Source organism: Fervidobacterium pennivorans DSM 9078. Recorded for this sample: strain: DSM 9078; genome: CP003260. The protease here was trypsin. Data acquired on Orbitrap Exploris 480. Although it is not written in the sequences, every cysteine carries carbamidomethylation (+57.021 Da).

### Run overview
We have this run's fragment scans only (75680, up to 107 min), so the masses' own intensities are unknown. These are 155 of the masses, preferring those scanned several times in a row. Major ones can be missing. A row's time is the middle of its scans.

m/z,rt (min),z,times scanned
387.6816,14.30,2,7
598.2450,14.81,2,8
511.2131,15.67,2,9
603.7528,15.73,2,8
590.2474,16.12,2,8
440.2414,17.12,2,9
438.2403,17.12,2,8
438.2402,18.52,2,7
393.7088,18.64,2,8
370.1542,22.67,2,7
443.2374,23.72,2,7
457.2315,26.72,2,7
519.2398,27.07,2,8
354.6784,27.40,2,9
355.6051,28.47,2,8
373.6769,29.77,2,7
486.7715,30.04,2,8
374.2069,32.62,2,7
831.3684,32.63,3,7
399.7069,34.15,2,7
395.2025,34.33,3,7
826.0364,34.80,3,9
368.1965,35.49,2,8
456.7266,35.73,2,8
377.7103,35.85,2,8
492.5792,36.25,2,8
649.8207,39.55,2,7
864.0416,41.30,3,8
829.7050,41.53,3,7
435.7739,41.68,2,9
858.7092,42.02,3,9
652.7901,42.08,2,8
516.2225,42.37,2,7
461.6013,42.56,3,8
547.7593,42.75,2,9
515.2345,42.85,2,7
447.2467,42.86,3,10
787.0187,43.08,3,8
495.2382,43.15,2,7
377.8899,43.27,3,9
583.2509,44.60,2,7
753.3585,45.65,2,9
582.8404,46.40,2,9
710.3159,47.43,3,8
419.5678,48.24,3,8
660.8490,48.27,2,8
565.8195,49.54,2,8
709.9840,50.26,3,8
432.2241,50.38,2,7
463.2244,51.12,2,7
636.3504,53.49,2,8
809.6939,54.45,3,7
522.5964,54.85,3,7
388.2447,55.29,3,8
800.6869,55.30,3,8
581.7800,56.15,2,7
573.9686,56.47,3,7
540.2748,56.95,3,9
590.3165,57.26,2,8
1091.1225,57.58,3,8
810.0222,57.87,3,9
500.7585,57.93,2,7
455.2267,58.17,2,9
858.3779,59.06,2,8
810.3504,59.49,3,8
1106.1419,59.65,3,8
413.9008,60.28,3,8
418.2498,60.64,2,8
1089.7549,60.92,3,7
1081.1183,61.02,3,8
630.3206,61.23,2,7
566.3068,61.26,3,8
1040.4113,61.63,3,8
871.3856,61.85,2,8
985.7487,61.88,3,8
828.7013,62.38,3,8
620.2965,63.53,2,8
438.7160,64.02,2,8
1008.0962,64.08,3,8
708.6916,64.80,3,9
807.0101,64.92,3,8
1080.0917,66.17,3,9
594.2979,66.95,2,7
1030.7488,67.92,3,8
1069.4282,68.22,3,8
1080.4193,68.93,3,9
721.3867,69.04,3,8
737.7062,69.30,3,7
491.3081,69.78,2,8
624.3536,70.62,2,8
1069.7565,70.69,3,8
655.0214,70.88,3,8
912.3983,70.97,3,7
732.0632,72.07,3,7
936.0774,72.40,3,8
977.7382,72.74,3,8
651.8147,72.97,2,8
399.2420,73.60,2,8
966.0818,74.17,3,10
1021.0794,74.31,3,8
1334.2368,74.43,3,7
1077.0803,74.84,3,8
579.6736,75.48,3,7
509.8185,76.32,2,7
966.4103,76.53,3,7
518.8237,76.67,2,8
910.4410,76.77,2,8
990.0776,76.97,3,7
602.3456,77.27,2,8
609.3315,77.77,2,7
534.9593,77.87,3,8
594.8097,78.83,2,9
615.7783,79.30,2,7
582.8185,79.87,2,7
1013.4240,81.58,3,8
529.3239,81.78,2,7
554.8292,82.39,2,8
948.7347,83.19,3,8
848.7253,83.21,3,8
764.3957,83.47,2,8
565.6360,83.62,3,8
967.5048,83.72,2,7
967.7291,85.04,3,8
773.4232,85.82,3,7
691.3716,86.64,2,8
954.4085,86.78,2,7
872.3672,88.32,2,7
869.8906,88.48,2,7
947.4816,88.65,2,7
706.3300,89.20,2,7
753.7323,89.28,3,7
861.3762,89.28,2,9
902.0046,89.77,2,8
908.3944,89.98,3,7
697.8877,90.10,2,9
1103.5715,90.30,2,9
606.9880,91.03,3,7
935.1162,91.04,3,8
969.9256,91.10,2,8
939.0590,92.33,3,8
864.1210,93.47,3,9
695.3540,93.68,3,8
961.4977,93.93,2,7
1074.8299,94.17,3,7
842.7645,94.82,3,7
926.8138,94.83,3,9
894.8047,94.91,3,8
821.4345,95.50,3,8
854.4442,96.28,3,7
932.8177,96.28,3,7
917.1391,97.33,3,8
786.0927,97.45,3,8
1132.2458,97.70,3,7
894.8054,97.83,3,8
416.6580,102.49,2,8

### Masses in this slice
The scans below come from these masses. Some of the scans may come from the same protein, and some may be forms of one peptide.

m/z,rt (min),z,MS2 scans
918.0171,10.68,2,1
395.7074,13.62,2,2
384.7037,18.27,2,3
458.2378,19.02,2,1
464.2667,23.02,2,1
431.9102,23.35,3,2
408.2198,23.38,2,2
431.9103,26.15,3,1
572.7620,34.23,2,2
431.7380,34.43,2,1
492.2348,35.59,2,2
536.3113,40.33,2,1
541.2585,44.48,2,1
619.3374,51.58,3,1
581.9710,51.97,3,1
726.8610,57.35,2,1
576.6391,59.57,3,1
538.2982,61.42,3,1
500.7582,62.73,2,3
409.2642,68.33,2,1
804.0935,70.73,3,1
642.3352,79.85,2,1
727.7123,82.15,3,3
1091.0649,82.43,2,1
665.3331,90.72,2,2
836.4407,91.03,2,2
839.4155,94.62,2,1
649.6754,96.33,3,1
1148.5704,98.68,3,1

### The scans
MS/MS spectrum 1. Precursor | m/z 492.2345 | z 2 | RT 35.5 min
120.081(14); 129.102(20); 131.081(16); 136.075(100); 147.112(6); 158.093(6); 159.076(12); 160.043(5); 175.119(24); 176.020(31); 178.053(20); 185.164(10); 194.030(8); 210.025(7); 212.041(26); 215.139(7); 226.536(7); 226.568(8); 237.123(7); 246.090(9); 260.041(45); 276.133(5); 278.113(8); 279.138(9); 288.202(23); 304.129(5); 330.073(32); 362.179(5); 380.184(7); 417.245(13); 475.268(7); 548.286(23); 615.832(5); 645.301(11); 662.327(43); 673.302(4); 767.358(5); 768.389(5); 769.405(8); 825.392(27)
Best hit: GTYNMEIR, probability 99%
Annotation: 131.081 [a2+] | 136.075 [imm Y] | 158.093 [y1-NH3+] | 159.076 [b2+] | 175.119 [y1+] | 246.090 [internal NM] | 278.113 [internal YN] | 288.202 [y2+] | 304.129 [b3-H2O+] | 417.245 [y3+] | 548.286 [y4+] | 645.301 [y5-NH3+] | 662.327 [y5+] | 825.392 [y6+]

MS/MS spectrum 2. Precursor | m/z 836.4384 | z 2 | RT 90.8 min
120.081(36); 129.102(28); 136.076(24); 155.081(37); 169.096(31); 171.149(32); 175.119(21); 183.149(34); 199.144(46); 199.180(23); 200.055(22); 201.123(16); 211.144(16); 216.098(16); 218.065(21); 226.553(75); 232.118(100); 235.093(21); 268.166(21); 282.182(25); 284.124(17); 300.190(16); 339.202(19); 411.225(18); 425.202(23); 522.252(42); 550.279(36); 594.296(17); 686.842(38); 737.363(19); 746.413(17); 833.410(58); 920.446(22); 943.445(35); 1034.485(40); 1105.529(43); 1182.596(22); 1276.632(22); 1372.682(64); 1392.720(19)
Best hit: VVTPGLANSPWPMFR, probability 99%
Annotation: 120.081 [imm F] | 155.081 [internal PG] | 171.149 [a2+] | 175.119 [y1+] | 199.144 [b2+] | 201.123 [internal VT] | 268.166 [internal PGL] | 282.182 [b3-H2O+] | 300.190 [b3+] | 339.202 [internal PGLA] | 550.279 [y4+] | 686.842 [y12++] | 737.363 [y13++] | 833.410 [y6+] | 920.446 [y7+] | 1034.485 [y8+] | 1105.529 [y9+] | 1372.682 [y12+]

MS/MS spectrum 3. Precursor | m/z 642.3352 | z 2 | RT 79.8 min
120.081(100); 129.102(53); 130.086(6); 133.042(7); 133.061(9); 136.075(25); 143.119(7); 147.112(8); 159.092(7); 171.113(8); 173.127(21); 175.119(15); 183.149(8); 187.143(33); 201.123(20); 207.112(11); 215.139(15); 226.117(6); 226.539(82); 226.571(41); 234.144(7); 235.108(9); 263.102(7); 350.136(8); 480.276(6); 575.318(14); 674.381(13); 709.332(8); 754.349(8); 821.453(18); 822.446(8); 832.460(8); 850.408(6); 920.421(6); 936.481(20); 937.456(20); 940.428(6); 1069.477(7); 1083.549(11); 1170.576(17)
Best hit: ISFDFVNNISK, probability 99%
Annotation: 120.081 [imm F] | 129.102 [y1-H2O+] | 130.086 [y1-NH3+] | 147.112 [y1+] | 173.127 [a2+] | 201.123 [b2+] | 207.112 [internal SF-CO] | 234.144 [y2+] | 235.108 [internal SF] | 263.102 [internal FD] | 350.136 [internal SFD] | 575.318 [y5+] | 674.381 [y6+] | 821.453 [y7+] | 920.421 [b8-NH3+] | 936.481 [y8+] | 937.456 [b8+] | 1083.549 [y9+] | 1170.576 [y10+]

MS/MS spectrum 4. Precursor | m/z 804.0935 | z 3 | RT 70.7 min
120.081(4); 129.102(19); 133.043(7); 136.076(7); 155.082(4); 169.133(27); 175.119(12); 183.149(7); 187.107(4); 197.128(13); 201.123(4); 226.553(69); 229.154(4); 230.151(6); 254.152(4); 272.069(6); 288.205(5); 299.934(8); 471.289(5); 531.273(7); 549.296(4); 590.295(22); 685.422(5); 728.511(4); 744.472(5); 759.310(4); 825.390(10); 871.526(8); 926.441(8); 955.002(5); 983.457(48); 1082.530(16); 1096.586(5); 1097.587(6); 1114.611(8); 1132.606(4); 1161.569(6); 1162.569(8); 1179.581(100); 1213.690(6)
Against scan 1, the neutral mass is about 1426.80 Da heavier. Recurring here: scan 1's y1+, y2+ and y6+.
Best hit: TKQLTISVSSSVPVGTYNMEIR, probability 99%
Annotation: 136.076 [imm Y] | 169.133 [internal VP-CO] | 175.119 [y1+] | 187.107 [internal SV] | 197.128 [internal VP] | 201.123 [internal IS] | 230.151 [b2+] | 254.152 [internal PVG] | 288.205 [y2+] | 471.289 [b4+] | 590.295 [y10++] | 685.422 [b6+] | 825.390 [y6+] | 871.526 [b8+] | 926.441 [y7+] | 983.457 [y8+] | 1082.530 [y9+] | 1114.611 [b11-H2O+] | 1132.606 [b11+] | 1161.569 [y10-H2O+] | 1162.569 [y10-NH3+] | 1179.581 [y10+] | 1213.690 [b12-H2O+]

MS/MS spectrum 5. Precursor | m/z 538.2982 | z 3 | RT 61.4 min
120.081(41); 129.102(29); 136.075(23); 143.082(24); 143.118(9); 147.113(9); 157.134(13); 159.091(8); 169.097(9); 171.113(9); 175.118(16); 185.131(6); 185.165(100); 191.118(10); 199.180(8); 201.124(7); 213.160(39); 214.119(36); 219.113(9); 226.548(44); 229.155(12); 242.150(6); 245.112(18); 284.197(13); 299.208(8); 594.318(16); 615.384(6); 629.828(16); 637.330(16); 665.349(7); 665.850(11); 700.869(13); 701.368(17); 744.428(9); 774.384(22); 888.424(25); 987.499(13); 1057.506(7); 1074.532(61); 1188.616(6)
Best hit: LVAAAISVNHVFSER, probability 99%
Annotation: 120.081 [imm F] | 143.082 [internal AA] | 143.118 [internal VA-CO] | 171.113 [internal VA] | 175.118 [y1+] | 185.165 [a2+] | 201.124 [internal IS] | 213.160 [b2+] | 214.119 [internal VN] | 242.150 [internal VAA] | 284.197 [b3+] | 594.318 [y10++] | 629.828 [y11++] | 637.330 [y5+] | 665.349 [y12++] | 665.850 [y12++ isotope] | 700.869 [y13++] | 701.368 [y13++ isotope] | 774.384 [y6+] | 888.424 [y7+] | 987.499 [y8+] | 1057.506 [y9-NH3+] | 1074.532 [y9+]

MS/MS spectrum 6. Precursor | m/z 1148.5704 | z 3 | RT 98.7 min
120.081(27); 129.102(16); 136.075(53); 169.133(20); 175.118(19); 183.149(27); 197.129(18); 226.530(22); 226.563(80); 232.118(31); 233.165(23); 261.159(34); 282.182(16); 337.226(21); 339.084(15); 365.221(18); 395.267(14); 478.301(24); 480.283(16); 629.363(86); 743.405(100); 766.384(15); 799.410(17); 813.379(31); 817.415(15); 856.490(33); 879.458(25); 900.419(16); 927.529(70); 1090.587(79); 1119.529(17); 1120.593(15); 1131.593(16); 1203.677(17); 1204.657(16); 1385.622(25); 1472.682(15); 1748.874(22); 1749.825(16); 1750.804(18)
Best hit: IFYSSPAIGPDGTIYIGSDDGNLYAINPNGTLK, probability 90%
Annotation: 120.081 [imm F] | 129.102 [y1-H2O+] | 136.075 [imm Y] | 233.165 [a2+] | 261.159 [b2+] | 282.182 [internal PAI] | 629.363 [y6+] | 743.405 [y7+] | 766.384 [b7+] | 856.490 [y8+] | 879.458 [b8+] | 927.529 [y9+] | 1090.587 [y10+] | 1203.677 [y11+] | 1748.874 [y17+]

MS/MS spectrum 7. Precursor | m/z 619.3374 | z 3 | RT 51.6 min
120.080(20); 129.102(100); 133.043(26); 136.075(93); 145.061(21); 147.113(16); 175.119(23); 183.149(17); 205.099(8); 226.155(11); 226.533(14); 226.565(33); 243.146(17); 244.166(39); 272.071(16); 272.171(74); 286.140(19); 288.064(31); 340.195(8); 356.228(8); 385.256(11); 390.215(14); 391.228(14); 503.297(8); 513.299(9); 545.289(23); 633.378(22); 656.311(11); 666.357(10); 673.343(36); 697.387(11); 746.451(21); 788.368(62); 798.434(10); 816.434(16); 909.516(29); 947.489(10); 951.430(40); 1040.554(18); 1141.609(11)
Best hit: KVADVTTTMYINKFPK, probability 99%
Annotation: 120.080 [imm F] | 129.102 [y1-H2O+] | 136.075 [imm Y] | 147.113 [y1+] | 226.155 [y2-H2O+] | 244.166 [y2+] | 286.140 [internal VAD] | 356.228 [internal INK] | 390.215 [internal NKF] | 391.228 [y3+] | 503.297 [internal INKF] | 513.299 [b5+] | 633.378 [y5+] | 697.387 [b7-H2O+] | 746.451 [y6+] | 798.434 [b8-H2O+] | 816.434 [b8+] | 909.516 [y7+] | 947.489 [b9+] | 1040.554 [y8+] | 1141.609 [y9+]

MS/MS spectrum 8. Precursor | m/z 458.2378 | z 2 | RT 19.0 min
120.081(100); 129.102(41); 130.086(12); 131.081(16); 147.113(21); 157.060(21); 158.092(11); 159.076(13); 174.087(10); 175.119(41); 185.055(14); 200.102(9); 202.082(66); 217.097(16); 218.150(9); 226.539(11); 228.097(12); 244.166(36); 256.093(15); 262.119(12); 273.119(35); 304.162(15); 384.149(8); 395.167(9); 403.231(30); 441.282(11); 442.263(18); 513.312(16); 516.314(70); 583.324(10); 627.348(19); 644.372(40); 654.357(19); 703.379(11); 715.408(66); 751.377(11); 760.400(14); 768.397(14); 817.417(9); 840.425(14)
Best hit: FNAGEHIK, probability 80%
Annotation: 120.081 [imm F] | 129.102 [y1-H2O+] | 130.086 [y1-NH3+] | 147.113 [y1+] | 262.119 [b2+] | 395.167 [internal AGEH] | 583.324 [y5+] | 654.357 [y6+] | 751.377 [y7-NH3+] | 768.397 [y7+]

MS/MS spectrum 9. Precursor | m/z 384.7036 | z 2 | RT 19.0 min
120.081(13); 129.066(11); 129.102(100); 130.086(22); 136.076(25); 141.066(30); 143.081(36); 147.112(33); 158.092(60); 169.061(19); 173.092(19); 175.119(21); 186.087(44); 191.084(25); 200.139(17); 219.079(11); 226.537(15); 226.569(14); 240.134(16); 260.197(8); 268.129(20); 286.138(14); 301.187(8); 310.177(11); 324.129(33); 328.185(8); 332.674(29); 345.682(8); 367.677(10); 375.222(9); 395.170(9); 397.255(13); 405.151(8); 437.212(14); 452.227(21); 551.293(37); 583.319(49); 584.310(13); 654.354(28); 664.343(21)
Best hit: NAGEHIK, probability 98%
Annotation: 129.102 [y1-H2O+] | 130.086 [y1-NH3+] | 147.112 [y1+] | 158.092 [a2+] | 169.061 [b2-NH3+] | 186.087 [b2+] | 260.197 [y2+] | 324.129 [internal GEH] | 395.170 [internal AGEH] | 397.255 [y3+] | 437.212 [internal GEHI] | 583.319 [y5+] | 654.354 [y6+]

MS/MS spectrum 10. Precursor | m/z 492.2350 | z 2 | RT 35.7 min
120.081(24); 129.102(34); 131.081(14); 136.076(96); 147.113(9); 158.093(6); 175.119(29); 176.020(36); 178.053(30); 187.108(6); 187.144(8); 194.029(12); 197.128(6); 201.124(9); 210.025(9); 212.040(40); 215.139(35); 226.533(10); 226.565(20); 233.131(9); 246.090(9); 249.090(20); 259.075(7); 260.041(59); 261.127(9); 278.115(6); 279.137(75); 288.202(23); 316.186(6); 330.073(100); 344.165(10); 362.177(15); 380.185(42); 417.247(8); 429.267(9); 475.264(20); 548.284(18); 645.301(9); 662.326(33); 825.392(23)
Same precursor as scan 1 and at about the same time. Shared peaks include scan 1's y1+, y2+, y3+, y4+, y5+ and y6+.
Best hit: GTYNMEIR, probability 99%
Annotation: 131.081 [a2+] | 136.076 [imm Y] | 158.093 [y1-NH3+] | 175.119 [y1+] | 288.202 [y2+] | 417.247 [y3+] | 548.284 [y4+] | 645.301 [y5-NH3+] | 662.326 [y5+] | 825.392 [y6+]

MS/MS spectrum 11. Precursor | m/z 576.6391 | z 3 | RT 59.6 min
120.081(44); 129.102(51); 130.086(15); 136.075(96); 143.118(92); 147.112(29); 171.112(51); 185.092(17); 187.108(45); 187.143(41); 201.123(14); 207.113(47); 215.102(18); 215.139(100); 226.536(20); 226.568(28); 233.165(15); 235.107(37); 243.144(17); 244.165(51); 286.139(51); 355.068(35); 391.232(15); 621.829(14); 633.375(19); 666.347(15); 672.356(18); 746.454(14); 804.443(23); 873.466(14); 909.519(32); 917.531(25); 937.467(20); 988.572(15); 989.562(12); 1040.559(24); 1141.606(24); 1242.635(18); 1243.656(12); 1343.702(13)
Against scan 7, the neutral mass is about 128.09 Da lighter. The peaks in common include that scan's y1+, y2+, y3+, y5+, y6+, y7+, y8+ and y9+.
Best hit: VADVTTTMYINKFPK, probability 99%
Annotation: 120.081 [imm F] | 129.102 [y1-H2O+] | 130.086 [y1-NH3+] | 136.075 [imm Y] | 143.118 [a2+] | 147.112 [y1+] | 171.112 [b2+] | 187.108 [internal DV-CO] | 201.123 [internal VT] | 215.102 [internal DV] | 243.144 [internal NK] | 244.165 [y2+] | 286.139 [b3+] | 391.232 [y3+] | 621.829 [y10++] | 633.375 [y5+] | 672.356 [y11++] | 746.454 [y6+] | 909.519 [y7+] | 1040.559 [y8+] | 1141.606 [y9+] | 1343.702 [y11+]

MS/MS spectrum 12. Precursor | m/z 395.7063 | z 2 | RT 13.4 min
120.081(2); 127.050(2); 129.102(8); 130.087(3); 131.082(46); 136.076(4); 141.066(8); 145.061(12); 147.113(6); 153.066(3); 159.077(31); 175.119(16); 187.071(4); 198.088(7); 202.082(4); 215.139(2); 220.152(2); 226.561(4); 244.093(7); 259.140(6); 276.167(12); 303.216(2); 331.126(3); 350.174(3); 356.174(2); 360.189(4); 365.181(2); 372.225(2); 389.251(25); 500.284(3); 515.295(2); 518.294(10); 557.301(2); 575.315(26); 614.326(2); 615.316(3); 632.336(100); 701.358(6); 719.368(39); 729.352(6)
Best hit: ASGGEITR, probability 99%
Annotation: 127.050 [internal SG-H2O] | 131.082 [a2+] | 141.066 [b2-H2O+] | 145.061 [internal SG] | 159.077 [b2+] | 175.119 [y1+] | 187.071 [internal GE] | 198.088 [b3-H2O+] | 202.082 [internal SGG] | 215.139 [internal IT] | 244.093 [internal GGE] | 259.140 [y2-NH3+] | 276.167 [y2+] | 331.126 [internal SGGE] | 360.189 [y7++] | 372.225 [y3-NH3+] | 389.251 [y3+] | 500.284 [y4-H2O+] | 518.294 [y4+] | 557.301 [y5-H2O+] | 575.315 [y5+] | 614.326 [y6-H2O+] | 615.316 [y6-NH3+] | 632.336 [y6+] | 701.358 [y7-H2O+] | 719.368 [y7+]

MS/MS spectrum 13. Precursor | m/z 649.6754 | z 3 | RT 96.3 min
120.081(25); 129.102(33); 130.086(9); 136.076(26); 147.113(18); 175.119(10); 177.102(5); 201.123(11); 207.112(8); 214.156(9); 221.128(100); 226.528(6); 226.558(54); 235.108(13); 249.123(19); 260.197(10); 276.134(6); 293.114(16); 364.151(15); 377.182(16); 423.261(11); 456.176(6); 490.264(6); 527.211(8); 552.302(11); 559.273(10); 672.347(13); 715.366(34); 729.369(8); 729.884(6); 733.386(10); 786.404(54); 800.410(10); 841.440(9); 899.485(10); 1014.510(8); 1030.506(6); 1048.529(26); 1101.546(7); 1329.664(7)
Best hit: TFQIKDLSDIAYEYIK, probability 99%
Annotation: 120.081 [imm F] | 129.102 [y1-H2O+] | 130.086 [y1-NH3+] | 136.076 [imm Y] | 147.113 [y1+] | 201.123 [internal LS] | 207.112 [internal AY-CO] | 221.128 [a2+] | 235.108 [internal AY] | 249.123 [b2+] | 260.197 [y2+] | 276.134 [internal FQ] | 293.114 [internal YE] | 364.151 [internal AYE] | 377.182 [b3+] | 423.261 [y3+] | 456.176 [internal YEY] | 490.264 [b4+] | 527.211 [internal AYEY] | 552.302 [y4+] | 715.366 [y5+] | 733.386 [b6+] | 786.404 [y6+] | 841.440 [y14-NH3++] | 899.485 [y7+] | 1014.510 [y8+] | 1048.529 [b9+] | 1101.546 [y9+] | 1329.664 [y11+]

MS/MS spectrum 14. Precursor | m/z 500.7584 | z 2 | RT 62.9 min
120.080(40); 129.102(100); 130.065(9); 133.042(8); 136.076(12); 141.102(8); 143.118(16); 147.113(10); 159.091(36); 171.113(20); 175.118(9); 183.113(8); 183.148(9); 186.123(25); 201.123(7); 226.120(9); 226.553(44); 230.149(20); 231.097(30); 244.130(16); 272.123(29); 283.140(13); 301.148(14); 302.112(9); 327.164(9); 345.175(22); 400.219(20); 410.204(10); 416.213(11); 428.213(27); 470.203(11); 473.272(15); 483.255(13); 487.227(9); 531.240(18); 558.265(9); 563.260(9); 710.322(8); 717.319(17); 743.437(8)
Best hit: unassigned

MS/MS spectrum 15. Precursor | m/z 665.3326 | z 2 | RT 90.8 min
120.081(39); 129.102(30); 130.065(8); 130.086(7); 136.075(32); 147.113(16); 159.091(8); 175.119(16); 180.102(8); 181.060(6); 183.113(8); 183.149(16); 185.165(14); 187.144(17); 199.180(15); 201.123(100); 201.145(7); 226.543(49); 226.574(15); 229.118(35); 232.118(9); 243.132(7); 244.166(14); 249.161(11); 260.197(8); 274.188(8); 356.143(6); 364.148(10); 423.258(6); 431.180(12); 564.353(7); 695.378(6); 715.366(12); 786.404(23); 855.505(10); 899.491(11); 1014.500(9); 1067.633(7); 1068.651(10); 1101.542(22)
Compared with scan 13, the neutral mass is about 617.35 Da lighter. Shared peaks include scan 13's y1+, y2+, y3+, y5+, y6+, y7+, y8+ and y9+. Moved by the same mass: that scan's b9+ to 431.180 (b4+ here).
Best hit: DLSDIAYEYIK, probability 99%
Annotation: 129.102 [y1-H2O+] | 130.086 [y1-NH3+] | 136.075 [imm Y] | 147.113 [y1+] | 201.123 [a2+] | 229.118 [b2+] | 260.197 [y2+] | 364.148 [internal AYE] | 423.258 [y3+] | 431.180 [b4+] | 715.366 [y5+] | 786.404 [y6+] | 899.491 [y7+] | 1014.500 [y8+] | 1101.542 [y9+]

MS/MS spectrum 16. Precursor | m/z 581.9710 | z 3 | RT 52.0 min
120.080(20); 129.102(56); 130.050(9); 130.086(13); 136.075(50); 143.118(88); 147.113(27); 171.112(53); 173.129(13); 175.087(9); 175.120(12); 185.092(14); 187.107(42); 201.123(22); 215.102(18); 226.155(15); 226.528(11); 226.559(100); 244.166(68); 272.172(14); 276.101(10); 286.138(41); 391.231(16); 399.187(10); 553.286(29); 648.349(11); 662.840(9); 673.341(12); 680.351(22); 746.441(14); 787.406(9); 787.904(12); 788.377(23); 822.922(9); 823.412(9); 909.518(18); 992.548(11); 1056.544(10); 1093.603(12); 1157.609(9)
Against scan 11, the neutral mass is about 16.00 Da heavier. Recurring here: that scan's b2+, b3+, y1+, y2+, y3+, y6+ and y7+. Shifted by that mass, divided by the ion's charge: that scan's y8+ to 1056.544, y9+ to 1157.609, y11++ to 680.351.
Best hit: VADVTTTM[+15.9949]YINKFPK, probability 99%
Annotation: 120.080 [imm F] | 129.102 [y1-H2O+] | 130.086 [y1-NH3+] | 136.075 [imm Y] | 143.118 [a2+] | 147.113 [y1+] | 171.112 [b2+] | 173.129 [internal VT-CO] | 187.107 [internal DV-CO] | 201.123 [internal VT] | 215.102 [internal DV] | 226.155 [y2-H2O+] | 244.166 [y2+] | 286.138 [b3+] | 391.231 [y3+] | 648.349 [y11-CH4SO++] | 680.351 [y11++] | 746.441 [y6+] | 787.406 [y13++] | 787.904 [y13++ isotope] | 822.922 [y14++] | 909.518 [y7+] | 992.548 [y8-CH4SO+] | 1056.544 [y8+] | 1093.603 [y9-CH4SO+] | 1157.609 [y9+]

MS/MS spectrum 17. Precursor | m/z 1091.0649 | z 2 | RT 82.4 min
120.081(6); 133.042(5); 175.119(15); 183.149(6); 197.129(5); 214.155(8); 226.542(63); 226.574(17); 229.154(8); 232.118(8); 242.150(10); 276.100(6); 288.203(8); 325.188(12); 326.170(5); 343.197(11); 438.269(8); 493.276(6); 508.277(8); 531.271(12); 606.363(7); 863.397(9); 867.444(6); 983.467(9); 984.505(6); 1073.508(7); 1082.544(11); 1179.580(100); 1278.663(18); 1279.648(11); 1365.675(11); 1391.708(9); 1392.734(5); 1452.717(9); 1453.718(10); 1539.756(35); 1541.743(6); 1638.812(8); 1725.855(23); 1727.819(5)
Relative to scan 4, this peptide measures about 229.14 Da lighter. The peaks in common include scan 4's y1+, y2+, y8+, y9+ and y10+. Moved by the same mass: that scan's b4+ to 242.150 (b2+ here).
Best hit: QLTISVSSSVPVGTYNMEIR, probability 99%
Annotation: 175.119 [y1+] | 197.129 [internal VP] | 214.155 [a2+] | 242.150 [b2+] | 288.203 [y2+] | 325.188 [b3-H2O+] | 326.170 [b3-NH3+] | 343.197 [b3+] | 438.269 [b4-H2O+] | 983.467 [y8+] | 1082.544 [y9+] | 1179.580 [y10+] | 1278.663 [y11+] | 1365.675 [y12+] | 1452.717 [y13+] | 1453.718 [y13+ isotope] | 1539.756 [y14+] | 1638.812 [y15+] | 1725.855 [y16+]

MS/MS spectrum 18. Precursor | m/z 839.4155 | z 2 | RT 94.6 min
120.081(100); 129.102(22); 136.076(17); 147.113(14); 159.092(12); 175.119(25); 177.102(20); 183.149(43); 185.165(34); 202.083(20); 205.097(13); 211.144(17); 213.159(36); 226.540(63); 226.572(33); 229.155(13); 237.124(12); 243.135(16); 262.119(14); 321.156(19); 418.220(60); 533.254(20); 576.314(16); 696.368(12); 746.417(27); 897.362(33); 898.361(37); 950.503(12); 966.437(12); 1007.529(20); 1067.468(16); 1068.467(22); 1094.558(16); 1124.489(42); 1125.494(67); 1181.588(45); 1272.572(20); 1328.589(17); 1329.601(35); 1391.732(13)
Best hit: LVIEAWDNGFEAWK, probability 40%
Annotation: 120.081 [imm F] | 129.102 [y1-H2O+] | 147.113 [y1+] | 159.092 [imm W] | 185.165 [a2+] | 213.159 [b2+] | 966.437 [y8+]

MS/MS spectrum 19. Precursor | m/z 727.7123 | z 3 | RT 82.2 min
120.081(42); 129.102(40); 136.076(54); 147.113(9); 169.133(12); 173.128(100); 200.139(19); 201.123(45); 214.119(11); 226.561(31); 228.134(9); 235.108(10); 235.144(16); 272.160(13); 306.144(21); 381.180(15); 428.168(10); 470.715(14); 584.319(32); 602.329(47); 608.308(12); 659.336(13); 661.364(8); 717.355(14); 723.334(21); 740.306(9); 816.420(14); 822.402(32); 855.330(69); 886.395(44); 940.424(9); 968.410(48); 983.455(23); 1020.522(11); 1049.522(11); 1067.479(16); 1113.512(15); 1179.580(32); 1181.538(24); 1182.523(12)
Best hit: QLTISVSSSVPVGTYNMEIR, probability 60%
Annotation: 136.076 [imm Y] | 983.455 [y8+] | 1179.580 [y10+]

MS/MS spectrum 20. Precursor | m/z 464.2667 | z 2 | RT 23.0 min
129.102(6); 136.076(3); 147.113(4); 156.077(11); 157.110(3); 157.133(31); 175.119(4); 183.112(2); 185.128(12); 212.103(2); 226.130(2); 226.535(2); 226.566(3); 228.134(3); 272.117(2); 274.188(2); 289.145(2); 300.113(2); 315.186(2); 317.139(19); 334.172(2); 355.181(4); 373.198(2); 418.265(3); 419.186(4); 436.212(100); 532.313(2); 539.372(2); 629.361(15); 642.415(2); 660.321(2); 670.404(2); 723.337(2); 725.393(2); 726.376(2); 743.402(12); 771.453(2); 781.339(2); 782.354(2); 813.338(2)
Best hit: AINPNGTLK, probability 99%
Annotation: 129.102 [y1-H2O+] | 147.113 [y1+] | 157.133 [a2+] | 185.128 [b2+] | 315.186 [y6++] | 418.265 [y4+] | 532.313 [y5+] | 629.361 [y6+] | 725.393 [y7-H2O+] | 726.376 [y7-NH3+] | 743.402 [y7+]

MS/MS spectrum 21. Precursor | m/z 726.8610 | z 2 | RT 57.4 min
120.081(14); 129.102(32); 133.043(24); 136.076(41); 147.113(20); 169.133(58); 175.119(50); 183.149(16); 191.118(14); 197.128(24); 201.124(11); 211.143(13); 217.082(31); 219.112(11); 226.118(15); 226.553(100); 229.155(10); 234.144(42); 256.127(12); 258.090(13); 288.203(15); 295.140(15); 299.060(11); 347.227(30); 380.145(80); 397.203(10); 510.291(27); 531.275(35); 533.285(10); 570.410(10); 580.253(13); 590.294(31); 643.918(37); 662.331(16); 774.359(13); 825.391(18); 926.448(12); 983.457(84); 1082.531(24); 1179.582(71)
Relative to scan 10, the neutral mass is about 469.25 Da heavier. Recurring here: that scan's y1+, y2+, y5+ and y6+.
Best hit: SSVPVGTYNMEIR, probability 99%
Annotation: 136.076 [imm Y] | 175.119 [y1+] | 256.127 [b3-H2O+] | 288.203 [y2+] | 590.294 [y10++] | 662.331 [y5+] | 825.391 [y6+] | 926.448 [y7+] | 983.457 [y8+] | 1082.531 [y9+] | 1179.582 [y10+]

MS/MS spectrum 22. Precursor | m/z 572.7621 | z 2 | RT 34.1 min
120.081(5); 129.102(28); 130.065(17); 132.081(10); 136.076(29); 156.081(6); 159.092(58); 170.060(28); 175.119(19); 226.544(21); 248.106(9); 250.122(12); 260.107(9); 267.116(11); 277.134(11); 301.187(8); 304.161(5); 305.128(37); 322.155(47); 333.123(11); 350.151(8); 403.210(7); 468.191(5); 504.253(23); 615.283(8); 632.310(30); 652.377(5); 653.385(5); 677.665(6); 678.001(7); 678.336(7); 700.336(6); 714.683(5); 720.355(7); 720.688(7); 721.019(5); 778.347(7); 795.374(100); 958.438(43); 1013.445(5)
Best hit: WYYQTNNR, probability 99%
Annotation: 136.076 [imm Y] | 159.092 [imm W] | 175.119 [y1+] | 322.155 [a2+] | 350.151 [b2+] | 504.253 [y4+] | 615.283 [y5-NH3+] | 632.310 [y5+] | 778.347 [y6-NH3+] | 795.374 [y6+] | 958.438 [y7+]

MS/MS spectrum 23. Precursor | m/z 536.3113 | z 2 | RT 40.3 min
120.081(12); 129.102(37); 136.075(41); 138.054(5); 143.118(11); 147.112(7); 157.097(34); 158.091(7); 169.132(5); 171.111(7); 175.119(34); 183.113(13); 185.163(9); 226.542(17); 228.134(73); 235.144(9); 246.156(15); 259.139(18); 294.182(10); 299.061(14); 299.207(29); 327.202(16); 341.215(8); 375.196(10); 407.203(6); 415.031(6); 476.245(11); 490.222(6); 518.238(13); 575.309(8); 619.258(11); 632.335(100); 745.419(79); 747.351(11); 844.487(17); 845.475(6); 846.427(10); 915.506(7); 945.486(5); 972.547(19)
Best hit: VGAVIGVTEAR, probability 99%
Annotation: 129.102 [a2+] | 143.118 [internal AV-CO] | 157.097 [b2+] | 158.091 [y1-NH3+] | 171.111 [internal AV] | 175.119 [y1+] | 228.134 [b3+] | 246.156 [y2+] | 299.207 [a4+] | 327.202 [b4+] | 375.196 [y3+] | 476.245 [y4+] | 575.309 [y5+] | 632.335 [y6+] | 745.419 [y7+] | 844.487 [y8+] | 972.547 [y10+]

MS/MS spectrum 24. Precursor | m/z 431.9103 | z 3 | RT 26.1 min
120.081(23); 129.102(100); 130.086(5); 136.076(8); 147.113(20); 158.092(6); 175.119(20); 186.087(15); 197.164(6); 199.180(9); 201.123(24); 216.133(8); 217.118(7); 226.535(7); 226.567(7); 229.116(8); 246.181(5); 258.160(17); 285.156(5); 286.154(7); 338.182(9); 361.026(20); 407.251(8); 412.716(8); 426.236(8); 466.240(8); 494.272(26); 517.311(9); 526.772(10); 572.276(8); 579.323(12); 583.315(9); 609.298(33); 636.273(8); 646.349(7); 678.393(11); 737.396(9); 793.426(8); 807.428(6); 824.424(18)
Best hit: KLDISKDGVYR, probability 99%
Annotation: 136.076 [imm Y] | 158.092 [y1-NH3+] | 175.119 [y1+] | 338.182 [y2+] | 412.716 [y7++] | 426.236 [precursor-NH3+++] | 494.272 [y4+] | 526.772 [y9++] | 583.315 [y10++] | 609.298 [y5+] | 737.396 [y6+] | 824.424 [y7+]

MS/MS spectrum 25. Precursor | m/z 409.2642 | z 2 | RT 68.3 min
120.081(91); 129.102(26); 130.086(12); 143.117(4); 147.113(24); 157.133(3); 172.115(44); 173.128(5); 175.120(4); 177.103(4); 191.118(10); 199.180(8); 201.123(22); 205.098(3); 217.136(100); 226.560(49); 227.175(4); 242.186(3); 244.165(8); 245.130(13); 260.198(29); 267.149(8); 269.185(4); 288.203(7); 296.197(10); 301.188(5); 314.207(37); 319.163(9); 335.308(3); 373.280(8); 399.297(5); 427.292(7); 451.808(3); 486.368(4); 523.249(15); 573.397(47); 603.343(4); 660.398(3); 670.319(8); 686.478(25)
Best hit: MISLILK, probability 99%
Annotation: 129.102 [y1-H2O+] | 130.086 [y1-NH3+] | 147.113 [y1+] | 217.136 [a2+] | 242.186 [y2-H2O+] | 245.130 [b2+] | 260.198 [y2+] | 296.197 [internal ISL-H2O] | 314.207 [internal ISL] | 373.280 [y3+] | 427.292 [internal ISLI] | 486.368 [y4+] | 573.397 [y5+] | 686.478 [y6+]

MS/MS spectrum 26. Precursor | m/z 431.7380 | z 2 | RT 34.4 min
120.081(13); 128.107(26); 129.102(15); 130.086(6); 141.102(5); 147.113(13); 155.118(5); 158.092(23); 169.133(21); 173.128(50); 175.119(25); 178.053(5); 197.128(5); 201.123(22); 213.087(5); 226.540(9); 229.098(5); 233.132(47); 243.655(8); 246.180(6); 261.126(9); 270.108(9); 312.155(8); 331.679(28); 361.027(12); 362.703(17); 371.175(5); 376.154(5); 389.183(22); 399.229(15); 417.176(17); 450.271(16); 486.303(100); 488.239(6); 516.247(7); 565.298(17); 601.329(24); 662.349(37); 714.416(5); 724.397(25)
Best hit: VTPDGFVK, probability 99%
Annotation: 120.081 [imm F] | 129.102 [y1-H2O+] | 130.086 [y1-NH3+] | 147.113 [y1+] | 173.128 [a2+] | 201.123 [b2+] | 246.180 [y2+] | 270.108 [internal PDG] | 331.679 [y6++] | 417.176 [internal PDGF] | 450.271 [y4+] | 516.247 [internal PDGFV] | 565.298 [y5+] | 662.349 [y6+]
Probable co-eluting peptide: M[+15.9949]IDPLTR/2 at m/z 431.23, with 175.119 [y1+] | 261.126 [b2+] | 376.154 [b3+] | 486.303 [y4+] | 601.329 [y5+] | 714.416 [y6+]

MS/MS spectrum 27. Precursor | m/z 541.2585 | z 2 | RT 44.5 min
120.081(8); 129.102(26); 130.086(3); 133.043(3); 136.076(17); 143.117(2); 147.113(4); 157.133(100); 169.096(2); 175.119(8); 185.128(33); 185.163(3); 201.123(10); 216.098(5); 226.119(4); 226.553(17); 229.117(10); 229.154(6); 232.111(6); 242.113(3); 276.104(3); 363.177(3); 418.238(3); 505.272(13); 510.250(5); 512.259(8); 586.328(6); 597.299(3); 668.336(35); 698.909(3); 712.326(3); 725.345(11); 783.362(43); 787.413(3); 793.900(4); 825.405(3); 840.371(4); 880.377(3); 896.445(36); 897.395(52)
Best hit: AIGDSQFGMR, probability 99%
Annotation: 120.081 [imm F] | 157.133 [a2+] | 175.119 [y1+] | 185.128 [b2+] | 216.098 [internal SQ] | 363.177 [y3+] | 510.250 [y4+] | 725.345 [y6+] | 840.371 [y7+] | 880.377 [y8-NH3+] | 897.395 [y8+]

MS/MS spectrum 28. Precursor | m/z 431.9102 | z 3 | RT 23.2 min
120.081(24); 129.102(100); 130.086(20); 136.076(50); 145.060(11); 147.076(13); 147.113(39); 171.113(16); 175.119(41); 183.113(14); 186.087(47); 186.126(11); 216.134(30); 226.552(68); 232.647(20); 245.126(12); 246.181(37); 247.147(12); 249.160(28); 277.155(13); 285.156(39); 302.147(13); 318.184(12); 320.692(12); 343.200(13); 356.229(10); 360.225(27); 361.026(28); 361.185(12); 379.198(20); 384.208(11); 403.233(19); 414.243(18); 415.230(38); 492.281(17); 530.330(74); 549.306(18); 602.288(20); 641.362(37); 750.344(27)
Best hit: SKYIGSQVANVK, probability 99%
Annotation: 129.102 [y1-H2O+] | 130.086 [y1-NH3+] | 136.076 [imm Y] | 147.113 [y1+] | 216.134 [b2+] | 246.181 [y2+] | 285.156 [internal VAN] | 343.200 [y3-NH3+] | 360.225 [y3+] | 361.185 [b3-H2O+] | 379.198 [b3+] | 492.281 [b4+] | 530.330 [y5+] | 549.306 [b5+] | 641.362 [y6-NH3+]

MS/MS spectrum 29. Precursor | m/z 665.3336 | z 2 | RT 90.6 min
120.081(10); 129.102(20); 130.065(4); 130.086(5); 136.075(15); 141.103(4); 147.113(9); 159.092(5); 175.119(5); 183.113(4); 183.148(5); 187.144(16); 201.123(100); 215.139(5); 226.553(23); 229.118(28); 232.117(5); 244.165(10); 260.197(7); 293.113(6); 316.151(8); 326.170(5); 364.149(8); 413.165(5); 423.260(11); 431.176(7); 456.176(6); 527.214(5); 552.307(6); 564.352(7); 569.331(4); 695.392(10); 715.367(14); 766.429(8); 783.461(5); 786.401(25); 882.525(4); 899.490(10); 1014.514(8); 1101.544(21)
Same precursor as scan 15 and at about the same time. The peaks in common include scan 15's y1+, y2+, y3+, y5+, y6+, y7+, y8+ and y9+.
Best hit: DLSDIAYEYIK, probability 99%
Annotation: 129.102 [y1-H2O+] | 130.086 [y1-NH3+] | 136.075 [imm Y] | 147.113 [y1+] | 201.123 [a2+] | 229.118 [b2+] | 260.197 [y2+] | 293.113 [internal YE] | 316.151 [b3+] | 364.149 [internal AYE] | 413.165 [b4-H2O+] | 423.260 [y3+] | 431.176 [b4+] | 456.176 [internal YEY] | 527.214 [internal AYEY] | 552.307 [y4+] | 715.367 [y5+] | 786.401 [y6+] | 899.490 [y7+] | 1014.514 [y8+] | 1101.544 [y9+]
Probable co-eluting peptide: KILEELGVEDTAMYLLR/3 at m/z 665.03, with 175.119 [y1+] | 564.352 [y4+] | 695.392 [y5+] | 766.429 [y6+] | 783.461 [b7+] | 882.525 [b8+]

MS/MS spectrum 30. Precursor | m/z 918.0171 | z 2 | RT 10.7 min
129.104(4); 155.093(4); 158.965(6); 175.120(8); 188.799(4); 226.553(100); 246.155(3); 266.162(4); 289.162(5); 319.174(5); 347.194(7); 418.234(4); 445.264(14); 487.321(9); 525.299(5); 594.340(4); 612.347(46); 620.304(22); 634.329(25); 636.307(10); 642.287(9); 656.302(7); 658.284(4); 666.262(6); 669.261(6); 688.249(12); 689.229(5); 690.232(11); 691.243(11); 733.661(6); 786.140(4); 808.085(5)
Best hit: unidentified

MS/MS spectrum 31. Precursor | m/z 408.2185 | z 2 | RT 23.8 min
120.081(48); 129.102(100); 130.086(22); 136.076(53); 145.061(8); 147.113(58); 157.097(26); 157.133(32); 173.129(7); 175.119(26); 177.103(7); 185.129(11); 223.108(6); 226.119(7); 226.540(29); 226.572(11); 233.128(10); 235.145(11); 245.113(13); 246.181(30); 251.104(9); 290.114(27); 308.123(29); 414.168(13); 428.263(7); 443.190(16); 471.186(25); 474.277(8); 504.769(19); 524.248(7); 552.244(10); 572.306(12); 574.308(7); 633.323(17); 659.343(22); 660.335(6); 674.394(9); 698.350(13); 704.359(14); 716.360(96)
Best hit: VGSYYVK, probability 98%
Annotation: 129.102 [a2+] | 130.086 [y1-NH3+] | 136.076 [imm Y] | 145.061 [internal GS] | 147.113 [y1+] | 157.097 [b2+] | 223.108 [internal SY-CO] | 226.119 [b3-H2O+] | 246.181 [y2+] | 251.104 [internal SY] | 290.114 [internal GSY-H2O] | 308.123 [internal GSY] | 414.168 [internal SYY] | 471.186 [internal GSYY] | 552.244 [b5-H2O+] | 572.306 [y4+] | 659.343 [y5+] | 698.350 [y6-H2O+] | 716.360 [y6+]

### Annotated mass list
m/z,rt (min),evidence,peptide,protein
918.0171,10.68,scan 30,unknown,-
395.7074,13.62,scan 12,ASGGEITR,WD40-like repeat protein (H9UBE2)
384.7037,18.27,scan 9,NAGEHIK,Carbohydrate-binding domain-containing protein (H9UDD2)
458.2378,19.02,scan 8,FNAGEHIK (uncertain),"Carbohydrate-binding domain-containing protein (H9UDD2), if the peptide is right"
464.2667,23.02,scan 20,AINPNGTLK,WD40-like repeat protein (H9UBE2)
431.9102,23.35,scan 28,SKYIGSQVANVK,WD40-like repeat protein (H9UBE2)
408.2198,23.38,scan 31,VGSYYVK,Uncharacterized protein (H9UC21)
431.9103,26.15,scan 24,KLDISKDGVYR,Uncharacterized protein (H9UC21)
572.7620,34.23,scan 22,WYYQTNNR,WD40-like repeat protein (H9UBE2)
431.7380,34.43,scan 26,VTPDGFVK,Carbohydrate-binding domain-containing protein (H9UDD2)
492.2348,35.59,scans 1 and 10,GTYNMEIR,WD40-like repeat protein (H9UBE2)
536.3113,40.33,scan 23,VGAVIGVTEAR,Exodeoxyribonuclease 7 large subunit (H9UEE0)
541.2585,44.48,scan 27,AIGDSQFGMR,Multidrug-efflux transporter (H9UDC2)
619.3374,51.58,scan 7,KVADVTTTMYINKFPK,Uncharacterized protein (H9UC21)
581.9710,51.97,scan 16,VADVTTTM[+15.9949]YINKFPK,Uncharacterized protein (H9UC21)
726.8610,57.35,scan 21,SSVPVGTYNMEIR,WD40-like repeat protein (H9UBE2)
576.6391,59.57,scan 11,VADVTTTMYINKFPK,Uncharacterized protein (H9UC21)
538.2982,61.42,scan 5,LVAAAISVNHVFSER,Multidrug-efflux transporter (H9UDC2)
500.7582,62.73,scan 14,unknown,-
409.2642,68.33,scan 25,MISLILK,Multidrug-efflux transporter (H9UDC2)
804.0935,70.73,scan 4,TKQLTISVSSSVPVGTYNMEIR,WD40-like repeat protein (H9UBE2)
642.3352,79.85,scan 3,ISFDFVNNISK,Exodeoxyribonuclease 7 large subunit (H9UEE0)
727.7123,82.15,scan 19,QLTISVSSSVPVGTYNMEIR (uncertain),"WD40-like repeat protein (H9UBE2), if the peptide is right"
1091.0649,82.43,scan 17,QLTISVSSSVPVGTYNMEIR,WD40-like repeat protein (H9UBE2)
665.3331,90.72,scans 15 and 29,DLSDIAYEYIK,Uncharacterized protein (H9UC21)
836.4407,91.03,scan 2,VVTPGLANSPWPMFR,WD40-like repeat protein (H9UBE2)
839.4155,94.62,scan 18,LVIEAWDNGFEAWK (only a guess),"Carbohydrate-binding domain-containing protein (H9UDD2), if the peptide is right"
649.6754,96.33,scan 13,TFQIKDLSDIAYEYIK,Uncharacterized protein (H9UC21)
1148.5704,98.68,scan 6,IFYSSPAIGPDGTIYIGSDDGNLYAINPNGTLK,WD40-like repeat protein (H9UBE2)

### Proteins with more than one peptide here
- Scans 1, 2, 4, 6, 10, 12, 17, 20, 21, 22 and 28: 10 peptides of WD40-like repeat protein (Ferpe_0712, H9UBE2). These scans cover residues 93-122, 130-144 and 153-205 of its 490 residues. Scan 19 may belong here too.
- Scans 3 and 23: 2 peptides of Exodeoxyribonuclease 7 large subunit (Ferpe_1832, H9UEE0). These scans cover residues 316-326 and 370-380 of its 493 residues.
- Scans 5, 25 and 27: 3 peptides of Multidrug-efflux transporter (Ferpe_1446, H9UDC2). These scans cover residues 159-168, 208-222 and 238-244 of its 448 residues.
- Scans 7, 11, 13, 15, 16, 24, 29 and 31: 6 peptides of Uncharacterized protein (Ferpe_0954, H9UC21). These scans cover residues 89-104, 107-117, 140-155 and 222-228 of its 247 residues.
- Scans 9 and 26: 2 peptides of Carbohydrate-binding domain-containing protein (Ferpe_1456, H9UDD2). These scans cover residues 138-145 and 155-161 of its 235 residues. Scans 8 and 18 may belong here too.